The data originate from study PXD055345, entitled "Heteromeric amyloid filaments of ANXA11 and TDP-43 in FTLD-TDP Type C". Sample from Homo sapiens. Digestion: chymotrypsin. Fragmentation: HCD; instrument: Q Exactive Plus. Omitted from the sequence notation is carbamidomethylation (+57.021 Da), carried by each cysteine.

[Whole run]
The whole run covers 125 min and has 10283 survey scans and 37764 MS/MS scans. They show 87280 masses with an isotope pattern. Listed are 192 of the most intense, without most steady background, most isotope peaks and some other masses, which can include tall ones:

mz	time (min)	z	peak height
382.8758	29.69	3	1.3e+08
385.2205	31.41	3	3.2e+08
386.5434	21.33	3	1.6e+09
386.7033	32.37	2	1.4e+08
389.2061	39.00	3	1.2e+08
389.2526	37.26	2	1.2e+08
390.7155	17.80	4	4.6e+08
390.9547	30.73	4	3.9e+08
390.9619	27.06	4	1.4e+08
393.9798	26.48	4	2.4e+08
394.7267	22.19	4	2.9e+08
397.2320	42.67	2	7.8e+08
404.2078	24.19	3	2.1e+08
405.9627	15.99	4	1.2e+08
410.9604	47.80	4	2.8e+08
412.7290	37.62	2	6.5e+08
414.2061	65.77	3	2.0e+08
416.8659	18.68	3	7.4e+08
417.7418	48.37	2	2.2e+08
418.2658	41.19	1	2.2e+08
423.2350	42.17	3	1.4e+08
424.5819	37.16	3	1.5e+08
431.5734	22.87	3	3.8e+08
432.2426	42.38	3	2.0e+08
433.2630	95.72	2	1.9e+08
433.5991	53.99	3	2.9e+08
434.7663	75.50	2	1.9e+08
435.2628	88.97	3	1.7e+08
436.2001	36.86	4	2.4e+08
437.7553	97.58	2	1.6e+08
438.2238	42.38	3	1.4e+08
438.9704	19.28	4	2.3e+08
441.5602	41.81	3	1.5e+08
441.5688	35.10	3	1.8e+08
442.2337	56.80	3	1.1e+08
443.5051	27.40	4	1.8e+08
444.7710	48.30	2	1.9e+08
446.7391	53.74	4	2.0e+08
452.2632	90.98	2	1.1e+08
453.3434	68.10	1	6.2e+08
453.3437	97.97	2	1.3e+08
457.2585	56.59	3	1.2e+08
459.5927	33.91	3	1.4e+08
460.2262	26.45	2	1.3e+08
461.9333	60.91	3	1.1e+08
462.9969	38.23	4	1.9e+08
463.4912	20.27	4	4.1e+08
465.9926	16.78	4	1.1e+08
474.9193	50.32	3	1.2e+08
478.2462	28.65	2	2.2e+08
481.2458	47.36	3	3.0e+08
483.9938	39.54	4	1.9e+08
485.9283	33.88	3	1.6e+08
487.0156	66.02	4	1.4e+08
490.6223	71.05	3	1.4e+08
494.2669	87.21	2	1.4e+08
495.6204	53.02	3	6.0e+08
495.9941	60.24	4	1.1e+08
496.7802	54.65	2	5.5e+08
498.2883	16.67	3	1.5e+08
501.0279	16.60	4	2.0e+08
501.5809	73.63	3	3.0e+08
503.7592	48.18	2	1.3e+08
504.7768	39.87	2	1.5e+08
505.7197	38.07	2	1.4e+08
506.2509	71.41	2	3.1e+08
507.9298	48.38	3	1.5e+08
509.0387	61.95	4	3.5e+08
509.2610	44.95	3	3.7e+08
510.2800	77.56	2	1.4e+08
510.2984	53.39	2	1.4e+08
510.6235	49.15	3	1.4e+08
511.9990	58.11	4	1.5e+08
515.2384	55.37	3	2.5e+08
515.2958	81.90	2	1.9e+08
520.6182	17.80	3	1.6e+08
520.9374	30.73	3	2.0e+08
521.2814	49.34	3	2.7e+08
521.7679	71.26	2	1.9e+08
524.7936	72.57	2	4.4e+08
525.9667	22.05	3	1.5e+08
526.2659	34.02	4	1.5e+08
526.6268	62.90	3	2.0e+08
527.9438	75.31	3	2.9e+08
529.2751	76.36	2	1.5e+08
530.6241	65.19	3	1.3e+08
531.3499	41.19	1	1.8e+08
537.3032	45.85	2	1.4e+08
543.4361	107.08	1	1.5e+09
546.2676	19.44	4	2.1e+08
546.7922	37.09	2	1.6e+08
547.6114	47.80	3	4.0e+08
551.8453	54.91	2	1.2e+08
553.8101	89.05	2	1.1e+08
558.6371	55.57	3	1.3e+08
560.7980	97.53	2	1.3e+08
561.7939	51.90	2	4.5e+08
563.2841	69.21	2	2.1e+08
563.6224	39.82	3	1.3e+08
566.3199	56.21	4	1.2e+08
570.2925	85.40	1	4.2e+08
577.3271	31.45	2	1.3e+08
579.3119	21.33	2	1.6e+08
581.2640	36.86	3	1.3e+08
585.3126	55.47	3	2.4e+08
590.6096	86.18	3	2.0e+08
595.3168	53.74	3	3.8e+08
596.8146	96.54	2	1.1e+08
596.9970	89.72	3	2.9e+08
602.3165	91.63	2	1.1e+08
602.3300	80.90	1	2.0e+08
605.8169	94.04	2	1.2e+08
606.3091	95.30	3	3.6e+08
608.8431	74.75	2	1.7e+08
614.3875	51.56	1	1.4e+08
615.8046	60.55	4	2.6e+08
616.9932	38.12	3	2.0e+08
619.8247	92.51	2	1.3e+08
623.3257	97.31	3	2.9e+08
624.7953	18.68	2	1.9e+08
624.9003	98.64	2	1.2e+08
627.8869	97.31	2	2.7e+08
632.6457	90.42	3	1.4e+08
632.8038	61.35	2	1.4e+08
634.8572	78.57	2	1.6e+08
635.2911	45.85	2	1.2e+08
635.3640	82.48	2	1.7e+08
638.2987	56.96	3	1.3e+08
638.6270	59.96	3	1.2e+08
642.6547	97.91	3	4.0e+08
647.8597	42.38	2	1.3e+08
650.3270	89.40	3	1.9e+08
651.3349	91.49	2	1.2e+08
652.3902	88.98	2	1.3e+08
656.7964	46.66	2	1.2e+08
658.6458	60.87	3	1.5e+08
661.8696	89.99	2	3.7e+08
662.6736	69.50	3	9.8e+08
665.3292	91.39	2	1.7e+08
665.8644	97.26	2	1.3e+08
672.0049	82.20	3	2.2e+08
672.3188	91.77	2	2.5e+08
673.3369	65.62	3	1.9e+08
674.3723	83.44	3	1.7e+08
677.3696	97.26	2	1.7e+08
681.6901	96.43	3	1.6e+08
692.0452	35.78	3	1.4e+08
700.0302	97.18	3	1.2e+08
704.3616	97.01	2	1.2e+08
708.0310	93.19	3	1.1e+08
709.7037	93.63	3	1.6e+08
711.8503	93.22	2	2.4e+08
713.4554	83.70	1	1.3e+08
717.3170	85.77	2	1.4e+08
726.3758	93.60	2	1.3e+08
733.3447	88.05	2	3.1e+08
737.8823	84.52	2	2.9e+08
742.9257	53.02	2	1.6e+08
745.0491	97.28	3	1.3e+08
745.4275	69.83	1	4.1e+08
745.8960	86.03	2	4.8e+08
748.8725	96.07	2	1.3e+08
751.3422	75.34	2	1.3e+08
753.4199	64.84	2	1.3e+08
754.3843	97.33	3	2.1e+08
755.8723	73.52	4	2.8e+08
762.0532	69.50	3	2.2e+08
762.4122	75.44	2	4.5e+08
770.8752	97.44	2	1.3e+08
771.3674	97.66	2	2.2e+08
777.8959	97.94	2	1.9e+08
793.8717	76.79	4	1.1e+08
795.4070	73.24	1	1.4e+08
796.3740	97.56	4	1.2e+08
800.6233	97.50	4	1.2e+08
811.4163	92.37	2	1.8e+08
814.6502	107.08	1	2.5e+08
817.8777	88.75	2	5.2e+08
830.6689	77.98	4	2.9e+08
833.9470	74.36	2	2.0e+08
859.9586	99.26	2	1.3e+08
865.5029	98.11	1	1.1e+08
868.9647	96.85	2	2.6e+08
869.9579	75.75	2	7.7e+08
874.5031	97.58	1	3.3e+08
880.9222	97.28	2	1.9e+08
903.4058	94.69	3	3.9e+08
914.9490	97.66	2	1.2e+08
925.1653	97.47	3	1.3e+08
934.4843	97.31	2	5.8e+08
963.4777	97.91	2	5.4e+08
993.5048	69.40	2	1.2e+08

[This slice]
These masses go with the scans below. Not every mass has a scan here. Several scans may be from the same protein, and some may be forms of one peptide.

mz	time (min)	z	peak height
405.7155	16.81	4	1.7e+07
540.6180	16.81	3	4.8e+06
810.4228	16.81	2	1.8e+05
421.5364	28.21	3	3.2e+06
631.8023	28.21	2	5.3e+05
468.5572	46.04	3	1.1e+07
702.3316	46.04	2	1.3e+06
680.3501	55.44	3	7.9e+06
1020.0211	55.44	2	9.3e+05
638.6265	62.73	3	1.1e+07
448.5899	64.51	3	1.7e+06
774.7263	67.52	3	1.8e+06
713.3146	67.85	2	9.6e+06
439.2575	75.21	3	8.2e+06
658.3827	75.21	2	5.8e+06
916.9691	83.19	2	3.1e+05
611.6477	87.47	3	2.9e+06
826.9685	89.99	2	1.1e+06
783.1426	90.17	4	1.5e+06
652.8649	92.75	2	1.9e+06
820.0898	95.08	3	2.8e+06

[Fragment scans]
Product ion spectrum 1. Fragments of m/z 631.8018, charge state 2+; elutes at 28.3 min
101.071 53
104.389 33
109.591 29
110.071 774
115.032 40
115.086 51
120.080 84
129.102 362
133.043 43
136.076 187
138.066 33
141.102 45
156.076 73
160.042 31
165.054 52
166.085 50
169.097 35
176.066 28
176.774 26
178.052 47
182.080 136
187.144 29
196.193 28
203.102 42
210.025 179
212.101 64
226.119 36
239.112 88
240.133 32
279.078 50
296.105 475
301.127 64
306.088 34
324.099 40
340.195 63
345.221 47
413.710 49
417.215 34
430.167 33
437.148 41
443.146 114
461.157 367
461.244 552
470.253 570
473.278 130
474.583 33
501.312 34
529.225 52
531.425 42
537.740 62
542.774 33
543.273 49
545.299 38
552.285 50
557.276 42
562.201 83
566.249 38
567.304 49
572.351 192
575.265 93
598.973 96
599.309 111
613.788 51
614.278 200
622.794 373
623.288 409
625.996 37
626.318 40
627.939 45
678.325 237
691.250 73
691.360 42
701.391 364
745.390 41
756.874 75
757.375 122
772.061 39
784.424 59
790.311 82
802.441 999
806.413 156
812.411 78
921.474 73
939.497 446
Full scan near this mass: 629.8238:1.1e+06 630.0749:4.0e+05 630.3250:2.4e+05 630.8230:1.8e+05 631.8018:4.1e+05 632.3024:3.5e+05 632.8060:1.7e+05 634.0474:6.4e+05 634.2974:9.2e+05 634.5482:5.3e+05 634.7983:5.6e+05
Annotated peaks: 345.22 (y3 +RGL); 473.28 (y4 +Q); 572.35 (y5 +V); 701.39 (y6 +E); 802.44 (y7 +T); 939.50 (y8 +H); 470.25 (y8^2); 324.10 (b2 +CY); 461.16 (b3 +H); 562.20 (b4 +T); 691.25 (b5 +E); 790.31 (b6 +V); 537.74 (b8^2 +QR); 566.25 (b9^2 +G); 784.42 (y7-H2O); 921.47 (y8-H2O); 461.24 (y8-H2O^2); 542.77 (y9-H2O^2); 543.27 (y9-NH3^2); 306.09 (b2-H2O); 443.15 (b3-H2O); 529.23 (b8-NH3^2); 133.04 (a1); 296.11 (a2); 622.79 (parent-H2O^2); 623.29 (parent-NH3^2); 239.11 (int HT); 301.13 (int YH); 101.07 (immonium Q); 110.07 (immonium H); 136.08 (immonium Y)
Peptide: CYHTEVQRGL - near certain
Source protein: Choline dehydrogenase, mitochondrial (CHDH, Q8NE62)

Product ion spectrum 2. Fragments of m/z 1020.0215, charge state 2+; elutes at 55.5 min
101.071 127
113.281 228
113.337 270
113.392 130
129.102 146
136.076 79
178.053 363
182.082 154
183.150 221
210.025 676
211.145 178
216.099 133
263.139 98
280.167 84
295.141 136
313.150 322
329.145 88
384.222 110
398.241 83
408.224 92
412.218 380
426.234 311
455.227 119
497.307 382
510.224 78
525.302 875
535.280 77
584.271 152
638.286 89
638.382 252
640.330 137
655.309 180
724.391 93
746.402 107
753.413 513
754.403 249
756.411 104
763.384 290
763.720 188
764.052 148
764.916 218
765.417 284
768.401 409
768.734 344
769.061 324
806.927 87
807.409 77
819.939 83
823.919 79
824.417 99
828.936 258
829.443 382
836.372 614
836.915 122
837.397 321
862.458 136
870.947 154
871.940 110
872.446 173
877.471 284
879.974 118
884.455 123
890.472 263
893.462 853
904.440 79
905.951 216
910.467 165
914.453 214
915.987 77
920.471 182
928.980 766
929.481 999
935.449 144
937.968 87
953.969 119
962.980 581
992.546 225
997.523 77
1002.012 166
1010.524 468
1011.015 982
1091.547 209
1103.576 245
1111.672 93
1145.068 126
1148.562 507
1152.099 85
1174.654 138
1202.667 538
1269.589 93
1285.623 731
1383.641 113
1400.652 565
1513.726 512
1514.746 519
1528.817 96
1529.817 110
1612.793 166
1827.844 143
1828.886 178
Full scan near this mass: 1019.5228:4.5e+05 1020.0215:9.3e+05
Annotated peaks: 182.08 (y1 +Y); 510.22 (y4 +QEA); 638.29 (y5 +Q); 836.37 (y7 +PT); 935.45 (y8 +V); 1091.55 (y9 +R); 1148.56 (y10 +G); 1285.62 (y11 +H); 1400.65 (y12 +D); 1513.73 (y13 +I); 1612.79 (y14 +V); 870.95 (y15^2 +Q); 914.45 (y16^2 +S); 962.98 (y17^2 +P); 211.15 (b2 +LP); 426.23 (b4 +SQ); 525.30 (b5 +V); 638.38 (b6 +I); 753.41 (b7 +D); 890.47 (b8 +H); 1103.58 (b10 +GR); 1202.67 (b11 +V); 1528.82 (b14 +PTQ); 764.92 (b14^2); 828.94 (b15^2 +Q); 893.46 (b16^2 +E); 928.98 (b17^2 +A); 1383.64 (y12-NH3); 905.95 (y16-NH3^2); 953.97 (y17-H2O^2); 280.17 (b3-H2O); 408.22 (b4-H2O); 872.45 (b8-H2O); 929.48 (b9-H2O); 756.41 (b14-NH3^2); 819.94 (b15-H2O^2); 884.46 (b16-H2O^2); 920.47 (b17-NH3^2); 183.15 (a2); 398.24 (a4); 497.31 (a5); 1010.52 (parent-H2O^2); 1011.02 (parent-NH3^2); 216.10 (int SQ); 295.14 (int PSQ-H2O); 313.15 (int PSQ); 329.15 (int QEA); 412.22 (int PSQV); 455.23 (int PTQQ); 640.33 (int PSQVID); 101.07 (immonium Q); 136.08 (immonium Y); 765.42 (b14^2 isotope); 829.44 (b15^2 isotope); 1529.82 (b14 isotope)
Peptide: LPSQVIDHGRVPTQQEAY with an M+1 precursor - near certain
Source protein: Choline dehydrogenase, mitochondrial (CHDH, Q8NE62)

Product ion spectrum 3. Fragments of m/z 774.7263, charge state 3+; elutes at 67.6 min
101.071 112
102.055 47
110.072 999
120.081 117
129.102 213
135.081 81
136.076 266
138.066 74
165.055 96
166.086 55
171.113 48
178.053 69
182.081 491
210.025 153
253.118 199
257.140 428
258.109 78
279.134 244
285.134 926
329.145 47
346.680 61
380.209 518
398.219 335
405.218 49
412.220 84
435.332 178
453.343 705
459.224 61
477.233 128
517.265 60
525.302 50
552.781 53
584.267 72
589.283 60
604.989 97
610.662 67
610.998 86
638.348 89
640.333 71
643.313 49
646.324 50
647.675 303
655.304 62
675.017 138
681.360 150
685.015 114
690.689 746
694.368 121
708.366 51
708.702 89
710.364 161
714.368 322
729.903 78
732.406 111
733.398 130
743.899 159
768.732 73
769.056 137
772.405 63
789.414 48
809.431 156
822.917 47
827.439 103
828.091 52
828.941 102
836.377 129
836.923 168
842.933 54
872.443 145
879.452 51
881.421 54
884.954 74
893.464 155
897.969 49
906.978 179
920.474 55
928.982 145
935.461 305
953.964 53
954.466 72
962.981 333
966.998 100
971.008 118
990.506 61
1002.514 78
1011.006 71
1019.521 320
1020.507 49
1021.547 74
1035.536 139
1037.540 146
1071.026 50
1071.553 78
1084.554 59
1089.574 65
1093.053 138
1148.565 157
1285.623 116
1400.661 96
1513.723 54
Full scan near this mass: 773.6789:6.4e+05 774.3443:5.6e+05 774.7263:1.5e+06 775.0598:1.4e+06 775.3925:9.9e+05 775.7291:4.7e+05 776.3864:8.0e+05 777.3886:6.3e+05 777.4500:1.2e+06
Annotated peaks: 182.08 (y1 +Y); 253.12 (y2 +A); 836.38 (y7); 935.46 (y8 +V); 1148.57 (y10 +GR); 1285.62 (y11 +H); 643.31 (y11^2); 1400.66 (y12 +D); 1513.72 (y13 +I); 962.98 (y17^2); 1019.52 (y18^2 +L); 1093.05 (y19^2 +F); 285.13 (b2 +HF); 398.22 (b3 +L); 710.36 (b6 +PSQ); 809.43 (b7 +V); 405.22 (b7^2); 1037.54 (b9 +ID); 694.37 (b12^2 +HGR); 743.90 (b13^2 +V); 906.98 (b16^2 +PTQ); 971.01 (b17^2 +Q); 1035.54 (b18^2 +E); 953.96 (y17-H2O^2); 954.47 (y17-NH3^2); 1011.01 (y18-NH3^2); 1084.55 (y19-NH3^2); 380.21 (b3-H2O); 346.68 (b6-H2O^2); 1020.51 (b9-NH3); 897.97 (b16-H2O^2); 257.14 (a2); 768.73 (parent-H2O^3); 769.06 (parent-NH3^3); 258.11 (int QE); 329.15 (int QEA); 412.22 (int PSQV); 525.30 (int PSQVI); 584.27 (int PTQQE); 640.33 (int PSQVID); 655.30 (int PTQQEA); 101.07 (immonium Q); 102.06 (immonium E); 110.07 (immonium H); 120.08 (immonium F); 136.08 (immonium Y)
Peptide: HFLPSQVIDHGRVPTQQEAY - near certain
Source protein: Choline dehydrogenase, mitochondrial (CHDH, Q8NE62)

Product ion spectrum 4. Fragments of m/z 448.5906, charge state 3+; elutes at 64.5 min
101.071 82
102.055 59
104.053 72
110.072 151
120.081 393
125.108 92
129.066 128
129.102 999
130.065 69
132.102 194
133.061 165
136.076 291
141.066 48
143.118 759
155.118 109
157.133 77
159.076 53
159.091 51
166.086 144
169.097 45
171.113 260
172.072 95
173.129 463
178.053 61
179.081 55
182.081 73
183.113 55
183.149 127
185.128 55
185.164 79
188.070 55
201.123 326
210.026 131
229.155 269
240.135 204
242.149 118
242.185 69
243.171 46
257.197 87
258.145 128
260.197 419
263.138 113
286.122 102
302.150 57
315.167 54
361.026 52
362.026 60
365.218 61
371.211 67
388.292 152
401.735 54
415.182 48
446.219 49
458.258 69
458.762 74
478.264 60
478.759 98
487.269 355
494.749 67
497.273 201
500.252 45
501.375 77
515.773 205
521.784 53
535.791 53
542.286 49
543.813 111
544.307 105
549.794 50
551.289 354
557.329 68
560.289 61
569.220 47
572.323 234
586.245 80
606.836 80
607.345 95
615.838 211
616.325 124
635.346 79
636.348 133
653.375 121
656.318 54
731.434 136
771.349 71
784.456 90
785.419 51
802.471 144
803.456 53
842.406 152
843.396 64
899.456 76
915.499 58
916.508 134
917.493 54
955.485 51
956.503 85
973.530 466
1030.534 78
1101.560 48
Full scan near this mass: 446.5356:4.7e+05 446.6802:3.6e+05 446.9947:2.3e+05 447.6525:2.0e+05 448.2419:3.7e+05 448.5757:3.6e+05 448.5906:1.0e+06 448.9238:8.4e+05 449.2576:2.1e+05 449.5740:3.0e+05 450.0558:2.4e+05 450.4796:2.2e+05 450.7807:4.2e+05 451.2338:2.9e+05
Annotated peaks: 132.10 (y1 +L); 260.20 (y2 +K); 388.29 (y3 +K); 501.38 (y4 +L); 731.43 (y6 +DD); 802.47 (y7 +A); 401.74 (y7^2); 916.51 (y8 +N); 458.76 (y8^2); 973.53 (y9 +G); 487.27 (y9^2); 543.81 (y10^2 +I); 572.32 (y11^2 +G); 615.84 (y12^2 +S); 201.12 (b2 +LS); 258.15 (b3 +G); 542.29 (b6 +IGN); 843.40 (b9 +ADD); 606.84 (b12^2 +LKK); 242.19 (y2-H2O); 243.17 (y2-NH3); 784.46 (y7-H2O); 956.50 (y9-NH3); 478.26 (y9-H2O^2); 478.76 (y9-NH3^2); 183.11 (b2-H2O); 240.14 (b3-H2O); 173.13 (a2); 315.17 (int SGIG); 415.18 (int ADDL)
Peptide: LSGIGNADDLKKL - near certain
Source protein: Choline dehydrogenase, mitochondrial (CHDH, Q8NE62)

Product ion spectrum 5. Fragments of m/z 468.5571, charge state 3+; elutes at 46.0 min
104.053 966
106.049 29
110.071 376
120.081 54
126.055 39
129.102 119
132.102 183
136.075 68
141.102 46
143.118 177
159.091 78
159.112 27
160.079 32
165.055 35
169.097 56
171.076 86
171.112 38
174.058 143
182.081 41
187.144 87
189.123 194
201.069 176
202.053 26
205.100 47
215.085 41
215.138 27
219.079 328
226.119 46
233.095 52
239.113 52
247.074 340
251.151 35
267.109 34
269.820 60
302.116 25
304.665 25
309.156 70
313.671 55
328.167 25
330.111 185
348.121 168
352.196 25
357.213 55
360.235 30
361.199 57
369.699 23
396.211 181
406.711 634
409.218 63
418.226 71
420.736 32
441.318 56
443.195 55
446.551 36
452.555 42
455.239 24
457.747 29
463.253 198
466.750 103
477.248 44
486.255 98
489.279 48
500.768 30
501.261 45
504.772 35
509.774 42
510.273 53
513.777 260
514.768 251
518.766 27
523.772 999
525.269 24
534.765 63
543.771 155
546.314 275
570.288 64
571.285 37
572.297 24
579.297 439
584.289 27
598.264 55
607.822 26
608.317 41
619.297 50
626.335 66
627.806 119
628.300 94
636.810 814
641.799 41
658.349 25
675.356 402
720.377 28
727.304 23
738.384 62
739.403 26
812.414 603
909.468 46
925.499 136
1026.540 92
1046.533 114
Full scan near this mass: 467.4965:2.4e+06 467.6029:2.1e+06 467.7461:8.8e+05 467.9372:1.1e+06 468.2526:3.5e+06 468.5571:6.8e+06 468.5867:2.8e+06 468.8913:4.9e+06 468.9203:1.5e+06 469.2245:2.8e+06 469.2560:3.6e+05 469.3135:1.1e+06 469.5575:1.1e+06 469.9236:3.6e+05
Annotated peaks: 205.10 (y1 +W); 361.20 (y2 +R); 546.31 (y4 +GK); 675.36 (y5 +E); 812.41 (y6 +H); 406.71 (y6^2); 925.50 (y7 +I); 463.25 (y7^2); 1026.54 (y8 +T); 513.78 (y8^2); 579.30 (y9^2 +M); 636.81 (y10^2 +D); 247.07 (b2 +MD); 504.77 (y8-H2O^2); 570.29 (y9-H2O^2); 627.81 (y10-H2O^2); 628.30 (y10-NH3^2); 219.08 (a2); 187.14 (int TI-CO); 215.09 (int MT-H2O); 215.14 (int TI); 233.10 (int MT); 239.11 (int HE-CO); 251.15 (int IH); 267.11 (int HE); 330.11 (int DMT-H2O); 348.12 (int DMT); 352.20 (int TIH); 104.05 (immonium M); 110.07 (immonium H); 159.09 (immonium W)
Peptide: MDMTIHEGKRW - near certain
Source protein: Choline dehydrogenase, mitochondrial (CHDH, Q8NE62)

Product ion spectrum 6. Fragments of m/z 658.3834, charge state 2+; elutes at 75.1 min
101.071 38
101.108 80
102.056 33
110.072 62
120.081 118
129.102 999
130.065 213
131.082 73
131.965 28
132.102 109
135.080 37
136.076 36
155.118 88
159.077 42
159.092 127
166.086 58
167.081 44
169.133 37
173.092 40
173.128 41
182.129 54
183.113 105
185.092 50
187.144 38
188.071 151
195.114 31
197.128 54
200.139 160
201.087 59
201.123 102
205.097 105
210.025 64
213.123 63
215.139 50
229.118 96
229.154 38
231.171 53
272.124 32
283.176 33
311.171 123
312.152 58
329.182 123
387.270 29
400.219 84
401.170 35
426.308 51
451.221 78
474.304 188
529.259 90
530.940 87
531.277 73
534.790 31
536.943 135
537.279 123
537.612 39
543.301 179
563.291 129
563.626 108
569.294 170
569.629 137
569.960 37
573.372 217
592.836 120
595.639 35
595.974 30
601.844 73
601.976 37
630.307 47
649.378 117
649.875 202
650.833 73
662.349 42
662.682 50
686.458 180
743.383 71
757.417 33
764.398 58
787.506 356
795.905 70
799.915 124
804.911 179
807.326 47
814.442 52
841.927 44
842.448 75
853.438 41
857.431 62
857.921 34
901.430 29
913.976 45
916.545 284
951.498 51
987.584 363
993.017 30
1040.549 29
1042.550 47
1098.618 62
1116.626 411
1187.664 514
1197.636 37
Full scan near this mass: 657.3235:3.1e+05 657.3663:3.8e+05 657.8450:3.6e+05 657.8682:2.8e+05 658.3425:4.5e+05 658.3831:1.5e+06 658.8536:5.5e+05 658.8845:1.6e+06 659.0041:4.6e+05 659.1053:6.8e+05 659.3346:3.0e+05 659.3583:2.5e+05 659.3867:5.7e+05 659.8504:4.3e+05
Annotated peaks: 132.10 (y1 +L); 231.17 (y2 +V); 387.27 (y3 +R); 474.30 (y4 +S); 573.37 (y5 +V); 686.46 (y6 +L); 787.51 (y7 +T); 916.55 (y8 +E); 987.58 (y9 +A); 1116.63 (y10 +E); 1187.66 (y11 +A); 200.14 (b2 +KA); 329.18 (b3 +E); 400.22 (b4 +A); 529.26 (b5 +E); 630.31 (b6 +T); 543.30 (b10^2); 592.84 (b11^2 +V); 1098.62 (y10-H2O); 182.13 (b2-H2O); 183.11 (b2-NH3); 311.17 (b3-H2O); 312.15 (b3-NH3); 534.79 (b10-NH3^2); 101.11 (a1); 649.38 (parent-H2O^2); 649.88 (parent-NH3^2); 173.09 (int AE-CO); 187.14 (int TL-CO); 197.13 (int TL-H2O); 201.09 (int AE); 215.14 (int TL); 272.12 (int AEA); 401.17 (int AEAE); 102.06 (immonium E)
Peptide: KAEAETLVSRVL - near certain
Source protein: Choline dehydrogenase, mitochondrial (CHDH, Q8NE62)

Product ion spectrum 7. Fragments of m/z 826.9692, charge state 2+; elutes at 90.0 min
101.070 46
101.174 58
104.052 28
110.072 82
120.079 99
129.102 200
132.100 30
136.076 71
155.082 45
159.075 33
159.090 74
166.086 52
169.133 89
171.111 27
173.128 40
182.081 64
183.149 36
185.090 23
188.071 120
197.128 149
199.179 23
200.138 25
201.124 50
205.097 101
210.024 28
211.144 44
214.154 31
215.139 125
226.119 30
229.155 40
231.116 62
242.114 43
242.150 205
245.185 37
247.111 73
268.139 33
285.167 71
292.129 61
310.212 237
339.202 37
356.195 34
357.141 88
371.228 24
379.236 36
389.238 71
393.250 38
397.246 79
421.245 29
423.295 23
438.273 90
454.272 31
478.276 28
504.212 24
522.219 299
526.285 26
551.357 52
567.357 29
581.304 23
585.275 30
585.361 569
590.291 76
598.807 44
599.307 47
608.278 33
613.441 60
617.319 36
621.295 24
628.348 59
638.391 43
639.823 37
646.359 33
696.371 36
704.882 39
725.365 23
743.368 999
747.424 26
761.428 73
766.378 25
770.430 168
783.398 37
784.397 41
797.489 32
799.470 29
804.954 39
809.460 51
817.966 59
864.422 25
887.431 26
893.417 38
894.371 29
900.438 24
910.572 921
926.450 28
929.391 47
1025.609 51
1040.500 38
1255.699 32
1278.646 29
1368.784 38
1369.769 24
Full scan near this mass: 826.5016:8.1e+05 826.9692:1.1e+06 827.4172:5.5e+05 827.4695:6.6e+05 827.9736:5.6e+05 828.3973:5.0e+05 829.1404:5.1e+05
Annotated peaks: 132.10 (y1 +L); 245.19 (y2 +L); 613.44 (y5 +RVL); 910.57 (y8 +PAE); 1025.61 (y9 +D); 1255.70 (y11 +TE); 1368.78 (y12 +L); 285.17 (b3 +AGR); 628.35 (b6 +LTE); 743.37 (b7 +D); 1040.50 (b10 +PAE); 598.81 (b11^2 +R); 704.88 (b13^2 +VL); 761.43 (b14^2 +L); 268.14 (b3-NH3); 725.37 (b7-H2O); 590.29 (b11-NH3^2); 1278.65 (b12-NH3); 639.82 (b12-NH3^2); 696.37 (b13-NH3^2); 101.07 (a2); 817.97 (parent-H2O^2); 599.31 (b11^2 isotope)
Peptide: AGRLTEDPAERVLLL - near certain
Source protein: Choline dehydrogenase, mitochondrial (CHDH, Q8NE62)

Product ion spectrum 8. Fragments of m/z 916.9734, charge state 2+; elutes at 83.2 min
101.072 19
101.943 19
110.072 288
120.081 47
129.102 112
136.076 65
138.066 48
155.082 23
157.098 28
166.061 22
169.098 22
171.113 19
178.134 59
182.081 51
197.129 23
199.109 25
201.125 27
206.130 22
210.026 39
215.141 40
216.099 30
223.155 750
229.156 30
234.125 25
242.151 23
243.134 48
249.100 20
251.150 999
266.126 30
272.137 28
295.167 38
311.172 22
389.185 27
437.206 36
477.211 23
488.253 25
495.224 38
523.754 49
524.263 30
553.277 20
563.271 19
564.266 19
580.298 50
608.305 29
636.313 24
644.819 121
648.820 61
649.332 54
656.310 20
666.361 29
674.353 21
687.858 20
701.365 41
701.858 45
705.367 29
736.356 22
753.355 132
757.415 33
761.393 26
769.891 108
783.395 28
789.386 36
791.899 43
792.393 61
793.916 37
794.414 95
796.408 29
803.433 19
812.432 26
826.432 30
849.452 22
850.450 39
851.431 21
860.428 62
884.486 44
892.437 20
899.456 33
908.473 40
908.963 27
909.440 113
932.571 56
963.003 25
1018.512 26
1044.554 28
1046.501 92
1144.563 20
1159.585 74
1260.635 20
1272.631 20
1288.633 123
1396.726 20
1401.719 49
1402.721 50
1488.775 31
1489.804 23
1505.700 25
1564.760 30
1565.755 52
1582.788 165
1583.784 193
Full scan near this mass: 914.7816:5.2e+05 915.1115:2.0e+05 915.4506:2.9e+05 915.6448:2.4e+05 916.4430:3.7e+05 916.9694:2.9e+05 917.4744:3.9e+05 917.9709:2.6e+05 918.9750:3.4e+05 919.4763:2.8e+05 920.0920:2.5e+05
Annotated peaks: 182.08 (y1 +Y); 295.17 (y2 +I); 674.35 (y5 +HLE); 789.39 (y6 +D); 1144.56 (y9 +NLQ); 1272.63 (y10 +Q); 1582.79 (y14); 791.90 (y14^2); 251.15 (b2 +HL); 1044.55 (b10); 1159.59 (b11 +D); 580.30 (b11^2); 648.82 (b12^2 +H); 705.37 (b13^2 +L); 769.89 (b14^2 +E); 826.43 (b15^2 +I); 564.27 (y9-NH3^2); 1564.76 (y14-H2O); 1565.76 (y14-NH3); 783.40 (y14-NH3^2); 223.16 (a2); 129.10 (int GV-CO); 155.08 (int PG); 157.10 (int GV); 215.14 (int LE-CO); 242.15 (int LQ); 243.13 (int LE); 311.17 (int PGVG); 495.22 (int DHLE); 553.28 (int PGVGQN); 101.07 (immonium Q); 110.07 (immonium H); 136.08 (immonium Y); 1583.78 (y14 isotope)
Peptide: HLPGVGQNLQDHLEIY - very likely
Source protein: Choline dehydrogenase, mitochondrial (CHDH, Q8NE62)

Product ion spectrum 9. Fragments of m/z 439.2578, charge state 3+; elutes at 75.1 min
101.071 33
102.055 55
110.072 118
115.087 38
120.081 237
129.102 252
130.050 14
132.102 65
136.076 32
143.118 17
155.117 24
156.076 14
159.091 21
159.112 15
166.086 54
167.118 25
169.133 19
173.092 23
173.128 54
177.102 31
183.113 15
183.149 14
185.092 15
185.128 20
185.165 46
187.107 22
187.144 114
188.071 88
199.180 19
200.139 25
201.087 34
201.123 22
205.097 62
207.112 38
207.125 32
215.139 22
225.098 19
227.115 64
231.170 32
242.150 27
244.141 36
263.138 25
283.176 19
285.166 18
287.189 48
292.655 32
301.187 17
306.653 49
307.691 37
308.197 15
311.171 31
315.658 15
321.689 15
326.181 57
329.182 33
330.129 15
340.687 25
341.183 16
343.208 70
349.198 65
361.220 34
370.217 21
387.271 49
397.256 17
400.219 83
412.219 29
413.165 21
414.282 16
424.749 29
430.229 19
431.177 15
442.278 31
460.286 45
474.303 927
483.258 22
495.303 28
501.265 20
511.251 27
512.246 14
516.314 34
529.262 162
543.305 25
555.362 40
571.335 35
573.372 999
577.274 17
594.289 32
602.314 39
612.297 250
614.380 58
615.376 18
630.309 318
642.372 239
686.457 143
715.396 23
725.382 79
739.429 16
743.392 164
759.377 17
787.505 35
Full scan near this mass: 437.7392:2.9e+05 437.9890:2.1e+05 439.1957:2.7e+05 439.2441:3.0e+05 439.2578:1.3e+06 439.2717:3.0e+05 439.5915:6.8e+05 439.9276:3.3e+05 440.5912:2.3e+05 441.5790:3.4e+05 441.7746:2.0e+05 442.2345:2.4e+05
Same neutral mass as scan 6, in a different charge state and at about the same time. Recurring here: scan 6's b10^2, y1, y2, y3, y4, y5, y6 and y7.
Annotated peaks: 132.10 (y1 +L); 231.17 (y2 +V); 387.27 (y3 +R); 474.30 (y4 +S); 573.37 (y5 +V); 287.19 (y5^2); 686.46 (y6 +L); 787.51 (y7 +T); 200.14 (b2 +KA); 329.18 (b3 +E); 400.22 (b4 +A); 529.26 (b5 +E); 630.31 (b6 +T); 315.66 (b6^2); 743.39 (b7 +L); 543.31 (b10^2 +VSR); 555.36 (y5-H2O); 183.11 (b2-NH3); 311.17 (b3-H2O); 511.25 (b5-H2O); 612.30 (b6-H2O); 306.65 (b6-H2O^2); 725.38 (b7-H2O); 301.19 (a3); 501.27 (a5); 602.31 (a6); 715.40 (a7); 159.11 (int VS-CO); 173.09 (int AE-CO); 187.11 (int VS); 187.14 (int TL-CO); 201.09 (int AE); 215.14 (int TL); 244.14 (int SR); 330.13 (int EAE); 343.21 (int VSR); 431.18 (int EAET); 442.28 (int VSRV); 102.06 (immonium E)
Peptide: KAEAETLVSRVL - near certain
Source protein: Choline dehydrogenase, mitochondrial (CHDH, Q8NE62)

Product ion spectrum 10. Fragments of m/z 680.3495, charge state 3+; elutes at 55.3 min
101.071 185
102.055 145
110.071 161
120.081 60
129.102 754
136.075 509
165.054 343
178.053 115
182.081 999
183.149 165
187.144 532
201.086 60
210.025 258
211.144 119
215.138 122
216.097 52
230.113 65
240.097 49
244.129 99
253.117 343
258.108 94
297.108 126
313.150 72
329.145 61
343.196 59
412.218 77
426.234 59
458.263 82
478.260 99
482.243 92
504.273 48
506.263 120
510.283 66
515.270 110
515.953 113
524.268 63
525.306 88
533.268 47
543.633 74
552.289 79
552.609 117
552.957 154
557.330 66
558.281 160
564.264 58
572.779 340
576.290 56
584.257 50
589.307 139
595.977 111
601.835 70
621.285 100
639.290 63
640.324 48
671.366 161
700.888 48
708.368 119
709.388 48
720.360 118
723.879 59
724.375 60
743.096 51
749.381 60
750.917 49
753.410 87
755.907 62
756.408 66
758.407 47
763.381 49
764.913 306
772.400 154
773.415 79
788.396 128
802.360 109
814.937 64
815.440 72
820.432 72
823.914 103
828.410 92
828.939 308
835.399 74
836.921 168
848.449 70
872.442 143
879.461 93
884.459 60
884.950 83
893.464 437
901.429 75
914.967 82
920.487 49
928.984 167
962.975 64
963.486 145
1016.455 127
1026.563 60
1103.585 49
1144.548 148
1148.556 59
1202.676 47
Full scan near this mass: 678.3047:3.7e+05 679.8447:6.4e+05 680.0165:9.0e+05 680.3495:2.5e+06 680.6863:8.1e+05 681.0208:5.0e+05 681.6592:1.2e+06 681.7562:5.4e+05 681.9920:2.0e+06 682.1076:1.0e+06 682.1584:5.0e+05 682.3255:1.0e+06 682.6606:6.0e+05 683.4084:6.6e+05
Annotated peaks: 182.08 (y1 +Y); 253.12 (y2 +A); 1148.56 (y10); 962.98 (y17^2); 211.14 (b2 +LP); 426.23 (b4 +SQ); 525.31 (b5 +V); 753.41 (b7 +ID); 1103.59 (b10 +HGR); 1202.68 (b11 +V); 601.84 (b11^2); 700.89 (b13^2 +PT); 764.91 (b14^2 +Q); 828.94 (b15^2 +Q); 893.46 (b16^2 +E); 928.98 (b17^2 +A); 755.91 (b14-H2O^2); 756.41 (b14-NH3^2); 820.43 (b15-NH3^2); 884.46 (b16-H2O^2); 884.95 (b16-NH3^2); 183.15 (a2); 313.15 (int PSQ); 329.15 (int QEA); 412.22 (int PSQV); 640.32 (int PSQVID); 101.07 (immonium Q); 102.06 (immonium E); 110.07 (immonium H); 136.08 (immonium Y)
Peptide: LPSQVIDHGRVPTQQEAY with an M+1 precursor - near certain
Source protein: Choline dehydrogenase, mitochondrial (CHDH, Q8NE62)

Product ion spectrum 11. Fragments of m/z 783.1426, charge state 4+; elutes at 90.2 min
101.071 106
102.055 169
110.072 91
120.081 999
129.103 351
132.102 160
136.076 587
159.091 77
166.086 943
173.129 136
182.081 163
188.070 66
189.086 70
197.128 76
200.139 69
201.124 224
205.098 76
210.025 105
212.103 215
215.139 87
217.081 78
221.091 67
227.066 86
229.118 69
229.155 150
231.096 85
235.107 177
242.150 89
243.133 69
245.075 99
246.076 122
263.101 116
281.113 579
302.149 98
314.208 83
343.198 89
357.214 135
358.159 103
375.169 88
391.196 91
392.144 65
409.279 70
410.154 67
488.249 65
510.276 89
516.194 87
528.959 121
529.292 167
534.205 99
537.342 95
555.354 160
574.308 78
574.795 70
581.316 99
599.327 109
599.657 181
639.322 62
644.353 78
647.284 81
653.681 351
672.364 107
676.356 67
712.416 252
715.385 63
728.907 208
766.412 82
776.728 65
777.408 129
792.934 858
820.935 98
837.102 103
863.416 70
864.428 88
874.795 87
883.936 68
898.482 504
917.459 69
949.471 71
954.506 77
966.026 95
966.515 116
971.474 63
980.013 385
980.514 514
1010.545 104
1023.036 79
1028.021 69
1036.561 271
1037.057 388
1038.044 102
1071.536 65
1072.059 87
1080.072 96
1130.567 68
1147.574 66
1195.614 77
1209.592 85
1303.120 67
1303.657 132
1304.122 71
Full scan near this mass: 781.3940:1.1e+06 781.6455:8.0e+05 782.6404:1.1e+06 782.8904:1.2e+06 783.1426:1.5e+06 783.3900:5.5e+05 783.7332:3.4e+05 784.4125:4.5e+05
Annotated peaks: 166.09 (y1 +F); 281.11 (y2 +D); 410.15 (y3 +E); 1010.55 (b9); 574.31 (b10^2 +H); 672.36 (b12^2 +PV); 728.91 (b13^2 +I); 792.93 (b14^2 +Q); 528.96 (b14^3); 898.48 (b16^2 +PN); 599.33 (b16^3); 980.01 (b17^2 +Y); 653.68 (b17^3); 1036.56 (b18^2 +L); 1080.07 (b19^2 +S); 263.10 (y2-H2O); 392.14 (y3-H2O); 1130.57 (b10-NH3); 173.13 (int LS-CO); 189.09 (int ST); 197.13 (int PV); 201.12 (int LS); 212.10 (int NP); 215.14 (int IE-CO); 217.08 (int TD); 229.12 (int DI); 231.10 (int TE); 242.15 (int IQ); 243.13 (int IE); 358.16 (int DIE); 375.17 (int PNY); 391.20 (int NYL); 488.25 (int PNYL); 101.07 (immonium Q); 102.06 (immonium E); 110.07 (immonium H); 120.08 (immonium F); 136.08 (immonium Y); 529.29 (b14^3 isotope); 599.66 (b16^3 isotope); 980.51 (b17^2 isotope); 1037.06 (b18^2 isotope)
Peptide: KLRSANPQDHPVIQPNYLSTETDIEDF with an M+2 precursor - very likely
Source protein: Choline dehydrogenase, mitochondrial (CHDH, Q8NE62)

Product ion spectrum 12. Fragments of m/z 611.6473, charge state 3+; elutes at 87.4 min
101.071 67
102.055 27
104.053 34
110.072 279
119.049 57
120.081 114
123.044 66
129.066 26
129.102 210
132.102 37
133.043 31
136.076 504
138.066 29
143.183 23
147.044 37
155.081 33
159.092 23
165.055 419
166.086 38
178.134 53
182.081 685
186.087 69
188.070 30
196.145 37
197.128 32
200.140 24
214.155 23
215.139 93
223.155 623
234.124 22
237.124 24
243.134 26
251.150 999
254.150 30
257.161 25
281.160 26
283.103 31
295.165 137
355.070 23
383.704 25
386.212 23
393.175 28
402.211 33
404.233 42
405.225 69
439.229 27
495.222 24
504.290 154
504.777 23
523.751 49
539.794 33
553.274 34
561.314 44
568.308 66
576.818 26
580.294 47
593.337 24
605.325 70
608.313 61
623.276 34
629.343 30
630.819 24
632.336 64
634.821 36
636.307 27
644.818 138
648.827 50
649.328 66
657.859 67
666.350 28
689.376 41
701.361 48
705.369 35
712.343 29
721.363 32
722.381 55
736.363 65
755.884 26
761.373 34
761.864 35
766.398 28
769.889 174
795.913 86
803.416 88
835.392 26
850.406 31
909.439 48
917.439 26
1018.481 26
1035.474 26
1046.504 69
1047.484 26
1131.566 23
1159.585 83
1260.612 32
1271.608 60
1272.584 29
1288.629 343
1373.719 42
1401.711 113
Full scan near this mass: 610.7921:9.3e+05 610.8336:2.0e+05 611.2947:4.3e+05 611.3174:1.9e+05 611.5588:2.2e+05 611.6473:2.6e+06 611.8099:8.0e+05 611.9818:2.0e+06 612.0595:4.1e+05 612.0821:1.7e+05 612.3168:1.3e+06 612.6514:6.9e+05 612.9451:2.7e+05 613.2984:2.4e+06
Same neutral mass as scan 8, in a different charge state, but 4 min later. Recurring here: that scan's b2, b11, b11^2, b12^2, b13^2, b14^2, y1 and y2.
Annotated peaks: 182.08 (y1 +Y); 295.17 (y2 +I); 917.44 (y7); 251.15 (b2 +HL); 405.23 (b4 +PG); 504.29 (b5 +V); 561.31 (b6 +G); 281.16 (b6^2); 689.38 (b7 +Q); 803.42 (b8 +N); 402.21 (b8^2); 1159.59 (b11 +LQD); 580.29 (b11^2); 648.83 (b12^2 +H); 705.37 (b13^2 +L); 769.89 (b14^2 +E); 761.37 (b14-NH3^2); 223.16 (a2); 155.08 (int PG); 186.09 (int GQ); 215.14 (int LE-CO); 243.13 (int LE); 254.15 (int PGV); 439.23 (int PGVGQ); 495.22 (int DHLE); 553.27 (int PGVGQN); 101.07 (immonium Q); 102.06 (immonium E); 110.07 (immonium H); 136.08 (immonium Y); 649.33 (b12^2 isotope)
Peptide: HLPGVGQNLQDHLEIY - near certain
Source protein: Choline dehydrogenase, mitochondrial (CHDH, Q8NE62)

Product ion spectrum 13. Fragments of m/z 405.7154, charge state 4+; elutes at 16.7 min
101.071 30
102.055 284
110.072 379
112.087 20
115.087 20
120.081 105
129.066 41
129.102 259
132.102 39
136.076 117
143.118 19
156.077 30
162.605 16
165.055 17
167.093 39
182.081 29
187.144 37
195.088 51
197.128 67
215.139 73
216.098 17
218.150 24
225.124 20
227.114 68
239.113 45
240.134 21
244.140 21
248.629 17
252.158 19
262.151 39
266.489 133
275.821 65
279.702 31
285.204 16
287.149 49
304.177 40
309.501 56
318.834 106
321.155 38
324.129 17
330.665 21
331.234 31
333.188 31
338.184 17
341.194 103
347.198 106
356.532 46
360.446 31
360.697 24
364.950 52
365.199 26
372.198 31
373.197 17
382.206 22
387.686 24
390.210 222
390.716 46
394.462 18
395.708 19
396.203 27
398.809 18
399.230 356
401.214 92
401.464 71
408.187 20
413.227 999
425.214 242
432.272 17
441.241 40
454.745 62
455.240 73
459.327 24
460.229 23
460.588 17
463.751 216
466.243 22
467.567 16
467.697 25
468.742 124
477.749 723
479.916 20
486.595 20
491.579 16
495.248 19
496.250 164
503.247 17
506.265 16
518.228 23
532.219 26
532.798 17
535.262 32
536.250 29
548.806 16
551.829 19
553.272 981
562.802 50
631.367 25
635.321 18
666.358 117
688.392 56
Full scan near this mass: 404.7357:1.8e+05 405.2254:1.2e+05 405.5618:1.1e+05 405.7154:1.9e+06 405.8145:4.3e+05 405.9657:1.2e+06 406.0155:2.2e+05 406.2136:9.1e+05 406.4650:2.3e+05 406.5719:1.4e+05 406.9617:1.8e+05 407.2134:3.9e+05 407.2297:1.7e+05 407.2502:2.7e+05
Annotated peaks: 182.08 (y1 +Y); 338.18 (y2 +R); 425.21 (y3 +S); 496.25 (y4 +A); 248.63 (y4^2); 553.27 (y5 +G); 666.36 (y6 +L); 495.25 (y9^2 +GHE); 304.18 (b2 +FR); 432.27 (b3 +K); 252.16 (b4^2 +A); 631.37 (b5 +Q); 688.39 (b6 +G); 413.23 (b7^2 +H); 275.82 (b7^3); 477.75 (b8^2 +E); 318.83 (b8^3); 356.53 (b9^3 +L); 562.80 (b10^2 +G); 321.16 (y2-NH3); 408.19 (y3-NH3); 535.26 (y5-H2O); 536.25 (y5-NH3); 287.15 (b2-NH3); 468.74 (b8-H2O^2); 401.21 (parent-H2O^4); 401.46 (parent-NH3^4); 129.07 (int GA); 167.09 (int GH-CO); 195.09 (int GH); 216.10 (int GAS); 244.14 (int SR); 285.20 (int RK); 324.13 (int GHE); 372.20 (int GASR); 101.07 (immonium Q); 102.06 (immonium E); 110.07 (immonium H); 112.09 (immonium R-NH3); 120.08 (immonium F); 136.08 (immonium Y)
Peptide: FRKAQGHELGASRY - near certain
Source protein: Choline dehydrogenase, mitochondrial (CHDH, Q8NE62)

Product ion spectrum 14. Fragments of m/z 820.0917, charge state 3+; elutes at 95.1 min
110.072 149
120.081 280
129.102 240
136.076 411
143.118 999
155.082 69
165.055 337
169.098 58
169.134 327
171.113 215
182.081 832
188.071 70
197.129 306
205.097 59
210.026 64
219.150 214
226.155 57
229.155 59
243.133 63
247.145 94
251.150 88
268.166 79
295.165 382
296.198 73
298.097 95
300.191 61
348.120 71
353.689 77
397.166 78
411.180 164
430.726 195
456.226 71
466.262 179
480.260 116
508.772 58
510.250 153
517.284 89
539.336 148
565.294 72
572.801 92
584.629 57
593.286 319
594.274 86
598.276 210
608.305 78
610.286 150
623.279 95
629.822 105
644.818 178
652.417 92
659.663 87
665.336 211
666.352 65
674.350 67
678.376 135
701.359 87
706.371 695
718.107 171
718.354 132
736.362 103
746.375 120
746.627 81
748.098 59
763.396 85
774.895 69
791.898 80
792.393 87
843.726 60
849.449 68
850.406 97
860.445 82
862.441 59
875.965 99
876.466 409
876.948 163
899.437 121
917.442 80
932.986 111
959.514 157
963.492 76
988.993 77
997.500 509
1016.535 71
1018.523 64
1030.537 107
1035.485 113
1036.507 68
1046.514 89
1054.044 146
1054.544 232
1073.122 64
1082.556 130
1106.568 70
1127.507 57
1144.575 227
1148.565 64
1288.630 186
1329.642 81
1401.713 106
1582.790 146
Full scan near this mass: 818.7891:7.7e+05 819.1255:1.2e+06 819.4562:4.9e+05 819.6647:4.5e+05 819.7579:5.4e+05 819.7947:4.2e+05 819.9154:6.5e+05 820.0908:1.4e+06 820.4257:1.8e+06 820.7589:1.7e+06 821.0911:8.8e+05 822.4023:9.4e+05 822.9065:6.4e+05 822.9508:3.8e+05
Compared with scan 8, the neutral mass is about 625.32 Da heavier. Recurring here: that scan's y1, y2, y5, y9, y14 and y14^2. Shifted by that mass, divided by the ion's charge: that scan's b2 to 876.47 (b8 here), b14^2 to 1082.56 (b20^2 here).
Annotated peaks: 182.08 (y1 +Y); 295.17 (y2 +I); 674.35 (y5 +HLE); 917.44 (y7 +QD); 1144.58 (y9 +NL); 1329.64 (y11 +GQ); 665.34 (y11^2); 1582.79 (y14 +PGV); 791.90 (y14^2); 1046.51 (y18^2); 171.11 (b2 +GI); 268.17 (b3 +P); 763.40 (b7); 876.47 (b8 +L); 1030.54 (b10 +PG); 1082.56 (b20^2); 899.44 (y7-H2O); 706.37 (b14-NH3^2); 143.12 (a2); 296.20 (int PVV); 397.17 (int VCH); 411.18 (int CHL); 456.23 (int PVVC); 510.25 (int VCHL); 593.29 (int PVVCH); 110.07 (immonium H); 136.08 (immonium Y); 792.39 (y14^2 isotope)
Peptide: GIPVVCHLPGVGQNLQDHLEIY - near certain
Source protein: Choline dehydrogenase, mitochondrial (CHDH, Q8NE62)

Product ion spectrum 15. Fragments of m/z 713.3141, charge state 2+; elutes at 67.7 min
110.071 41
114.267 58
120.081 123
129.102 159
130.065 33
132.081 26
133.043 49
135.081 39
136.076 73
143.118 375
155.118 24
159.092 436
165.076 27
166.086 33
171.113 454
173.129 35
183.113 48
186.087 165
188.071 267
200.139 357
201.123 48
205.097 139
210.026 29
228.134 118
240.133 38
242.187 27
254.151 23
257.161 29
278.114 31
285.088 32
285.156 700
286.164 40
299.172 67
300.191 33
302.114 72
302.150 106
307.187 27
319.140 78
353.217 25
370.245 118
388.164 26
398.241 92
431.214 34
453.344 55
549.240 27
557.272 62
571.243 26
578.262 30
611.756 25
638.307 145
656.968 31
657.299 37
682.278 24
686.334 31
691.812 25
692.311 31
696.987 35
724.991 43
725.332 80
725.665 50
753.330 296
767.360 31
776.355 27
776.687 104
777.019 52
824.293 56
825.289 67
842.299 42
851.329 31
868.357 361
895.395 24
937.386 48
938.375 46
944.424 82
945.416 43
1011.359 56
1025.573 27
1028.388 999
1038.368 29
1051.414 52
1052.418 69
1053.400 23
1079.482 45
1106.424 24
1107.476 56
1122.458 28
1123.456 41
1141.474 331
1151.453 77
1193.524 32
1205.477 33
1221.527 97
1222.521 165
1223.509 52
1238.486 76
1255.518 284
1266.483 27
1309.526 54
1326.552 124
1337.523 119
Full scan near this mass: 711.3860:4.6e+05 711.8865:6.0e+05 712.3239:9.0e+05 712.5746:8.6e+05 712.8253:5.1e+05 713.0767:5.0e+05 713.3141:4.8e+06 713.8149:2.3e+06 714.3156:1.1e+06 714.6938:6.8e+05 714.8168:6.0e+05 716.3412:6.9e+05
Annotated peaks: 205.10 (y1 +W); 319.14 (y2 +N); 638.31 (y4 +RY); 753.33 (y5 +D); 868.36 (y6 +D); 1028.39 (y7 +C); 1141.47 (y8 +L); 571.24 (y8^2); 1255.52 (y9 +N); 1326.55 (y10 +A); 171.11 (b2 +VA); 285.16 (b3 +N); 398.24 (b4 +L); 944.42 (b8); 1221.53 (b10 +YN); 302.11 (y2-NH3); 851.33 (y6-NH3); 1011.36 (y7-NH3); 1123.46 (y8-H2O); 1238.49 (y9-NH3); 1309.53 (y10-NH3); 143.12 (a2); 257.16 (a3); 370.25 (a4); 186.09 (int AN); 200.14 (int NL-CO); 228.13 (int NL); 278.11 (int YN); 299.17 (int ANL); 388.16 (int NLC); 549.24 (int DRYN); 133.04 (immonium C(cam)); 136.08 (immonium Y); 159.09 (immonium W)
Peptide: VANLCDDRYNW - near certain
Source protein: Choline dehydrogenase, mitochondrial (CHDH, Q8NE62)

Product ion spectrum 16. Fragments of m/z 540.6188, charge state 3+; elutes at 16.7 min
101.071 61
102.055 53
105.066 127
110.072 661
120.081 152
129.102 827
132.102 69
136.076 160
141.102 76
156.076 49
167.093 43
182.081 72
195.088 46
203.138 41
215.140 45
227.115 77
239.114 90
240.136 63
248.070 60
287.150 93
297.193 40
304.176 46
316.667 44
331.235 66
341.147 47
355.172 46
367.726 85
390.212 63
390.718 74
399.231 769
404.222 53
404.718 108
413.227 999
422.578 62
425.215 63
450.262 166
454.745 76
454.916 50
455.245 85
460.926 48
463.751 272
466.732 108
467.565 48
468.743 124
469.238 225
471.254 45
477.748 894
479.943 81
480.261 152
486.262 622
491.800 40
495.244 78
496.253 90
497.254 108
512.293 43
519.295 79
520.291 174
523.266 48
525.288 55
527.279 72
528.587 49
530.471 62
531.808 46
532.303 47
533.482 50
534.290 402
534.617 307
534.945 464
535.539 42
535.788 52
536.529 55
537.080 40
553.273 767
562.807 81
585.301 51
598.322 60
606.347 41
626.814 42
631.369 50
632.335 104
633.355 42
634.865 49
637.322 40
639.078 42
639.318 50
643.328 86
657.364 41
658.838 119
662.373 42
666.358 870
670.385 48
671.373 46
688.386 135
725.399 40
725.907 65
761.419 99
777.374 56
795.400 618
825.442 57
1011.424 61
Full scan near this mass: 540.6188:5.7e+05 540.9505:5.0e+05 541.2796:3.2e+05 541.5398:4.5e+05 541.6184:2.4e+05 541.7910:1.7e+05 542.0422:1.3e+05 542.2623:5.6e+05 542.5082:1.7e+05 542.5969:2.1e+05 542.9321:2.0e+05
The same neutral mass as scan 13, in a different charge state and at about the same time. The peaks in common include that scan's b8^2, b10^2, y1, y3, y4, y5, y6 and y9^2.
Annotated peaks: 182.08 (y1 +Y); 425.22 (y3 +SR); 496.25 (y4 +A); 553.27 (y5 +G); 666.36 (y6 +L); 795.40 (y7 +E); 466.73 (y8^2 +H); 495.24 (y9^2 +G); 658.84 (y12^2 +KAQ); 304.18 (b2 +FR); 631.37 (b5 +KAQ); 688.39 (b6 +G); 825.44 (b7 +H); 413.23 (b7^2); 477.75 (b8^2 +E); 534.29 (b9^2 +L); 562.81 (b10^2 +G); 598.32 (b11^2 +A); 287.15 (b2-NH3); 670.39 (b6-H2O); 404.22 (b7-H2O^2); 404.72 (b7-NH3^2); 468.74 (b8-H2O^2); 469.24 (b8-NH3^2); 525.29 (b9-H2O^2); 534.62 (parent-H2O^3); 534.95 (parent-NH3^3); 167.09 (int GH-CO); 195.09 (int GH); 101.07 (immonium Q); 102.06 (immonium E); 110.07 (immonium H); 120.08 (immonium F); 136.08 (immonium Y)
Peptide: FRKAQGHELGASRY - near certain
Source protein: Choline dehydrogenase, mitochondrial (CHDH, Q8NE62)

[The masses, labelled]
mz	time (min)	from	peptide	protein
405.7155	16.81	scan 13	FRKAQGHELGASRY	CHDH
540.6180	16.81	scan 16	FRKAQGHELGASRY	CHDH
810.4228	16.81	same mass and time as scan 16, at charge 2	FRKAQGHELGASRY	CHDH
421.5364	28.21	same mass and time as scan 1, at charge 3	CYHTEVQRGL	CHDH
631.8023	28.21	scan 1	CYHTEVQRGL	CHDH
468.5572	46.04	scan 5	MDMTIHEGKRW	CHDH
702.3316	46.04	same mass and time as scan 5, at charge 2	MDMTIHEGKRW	CHDH
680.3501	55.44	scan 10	LPSQVIDHGRVPTQQEAY with an M+1 precursor	CHDH
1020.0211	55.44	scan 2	LPSQVIDHGRVPTQQEAY with an M+1 precursor	CHDH
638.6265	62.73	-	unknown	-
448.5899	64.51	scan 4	LSGIGNADDLKKL	CHDH
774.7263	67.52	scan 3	HFLPSQVIDHGRVPTQQEAY	CHDH
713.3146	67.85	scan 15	VANLCDDRYNW	CHDH
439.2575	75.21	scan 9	KAEAETLVSRVL	CHDH
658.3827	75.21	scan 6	KAEAETLVSRVL	CHDH
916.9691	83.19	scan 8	HLPGVGQNLQDHLEIY	CHDH
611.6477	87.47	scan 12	HLPGVGQNLQDHLEIY	CHDH
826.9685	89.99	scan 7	AGRLTEDPAERVLLL	CHDH
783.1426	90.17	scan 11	KLRSANPQDHPVIQPNYLSTETDIEDF with an M+2 precursor	CHDH
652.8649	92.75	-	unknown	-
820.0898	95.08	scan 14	GIPVVCHLPGVGQNLQDHLEIY	CHDH

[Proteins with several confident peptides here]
- Scans 1, 2, 3, 4, 5, 6, 7, 8, 9, 10, 11, 12, 13, 14, 15 and 16: 12 peptides of Choline dehydrogenase, mitochondrial (CHDH, Q8NE62). These scans cover residues 56-70, 95-115, 167-180, 228-238, 255-266, 307-341, 401-420 and 436-462 of its 594 residues.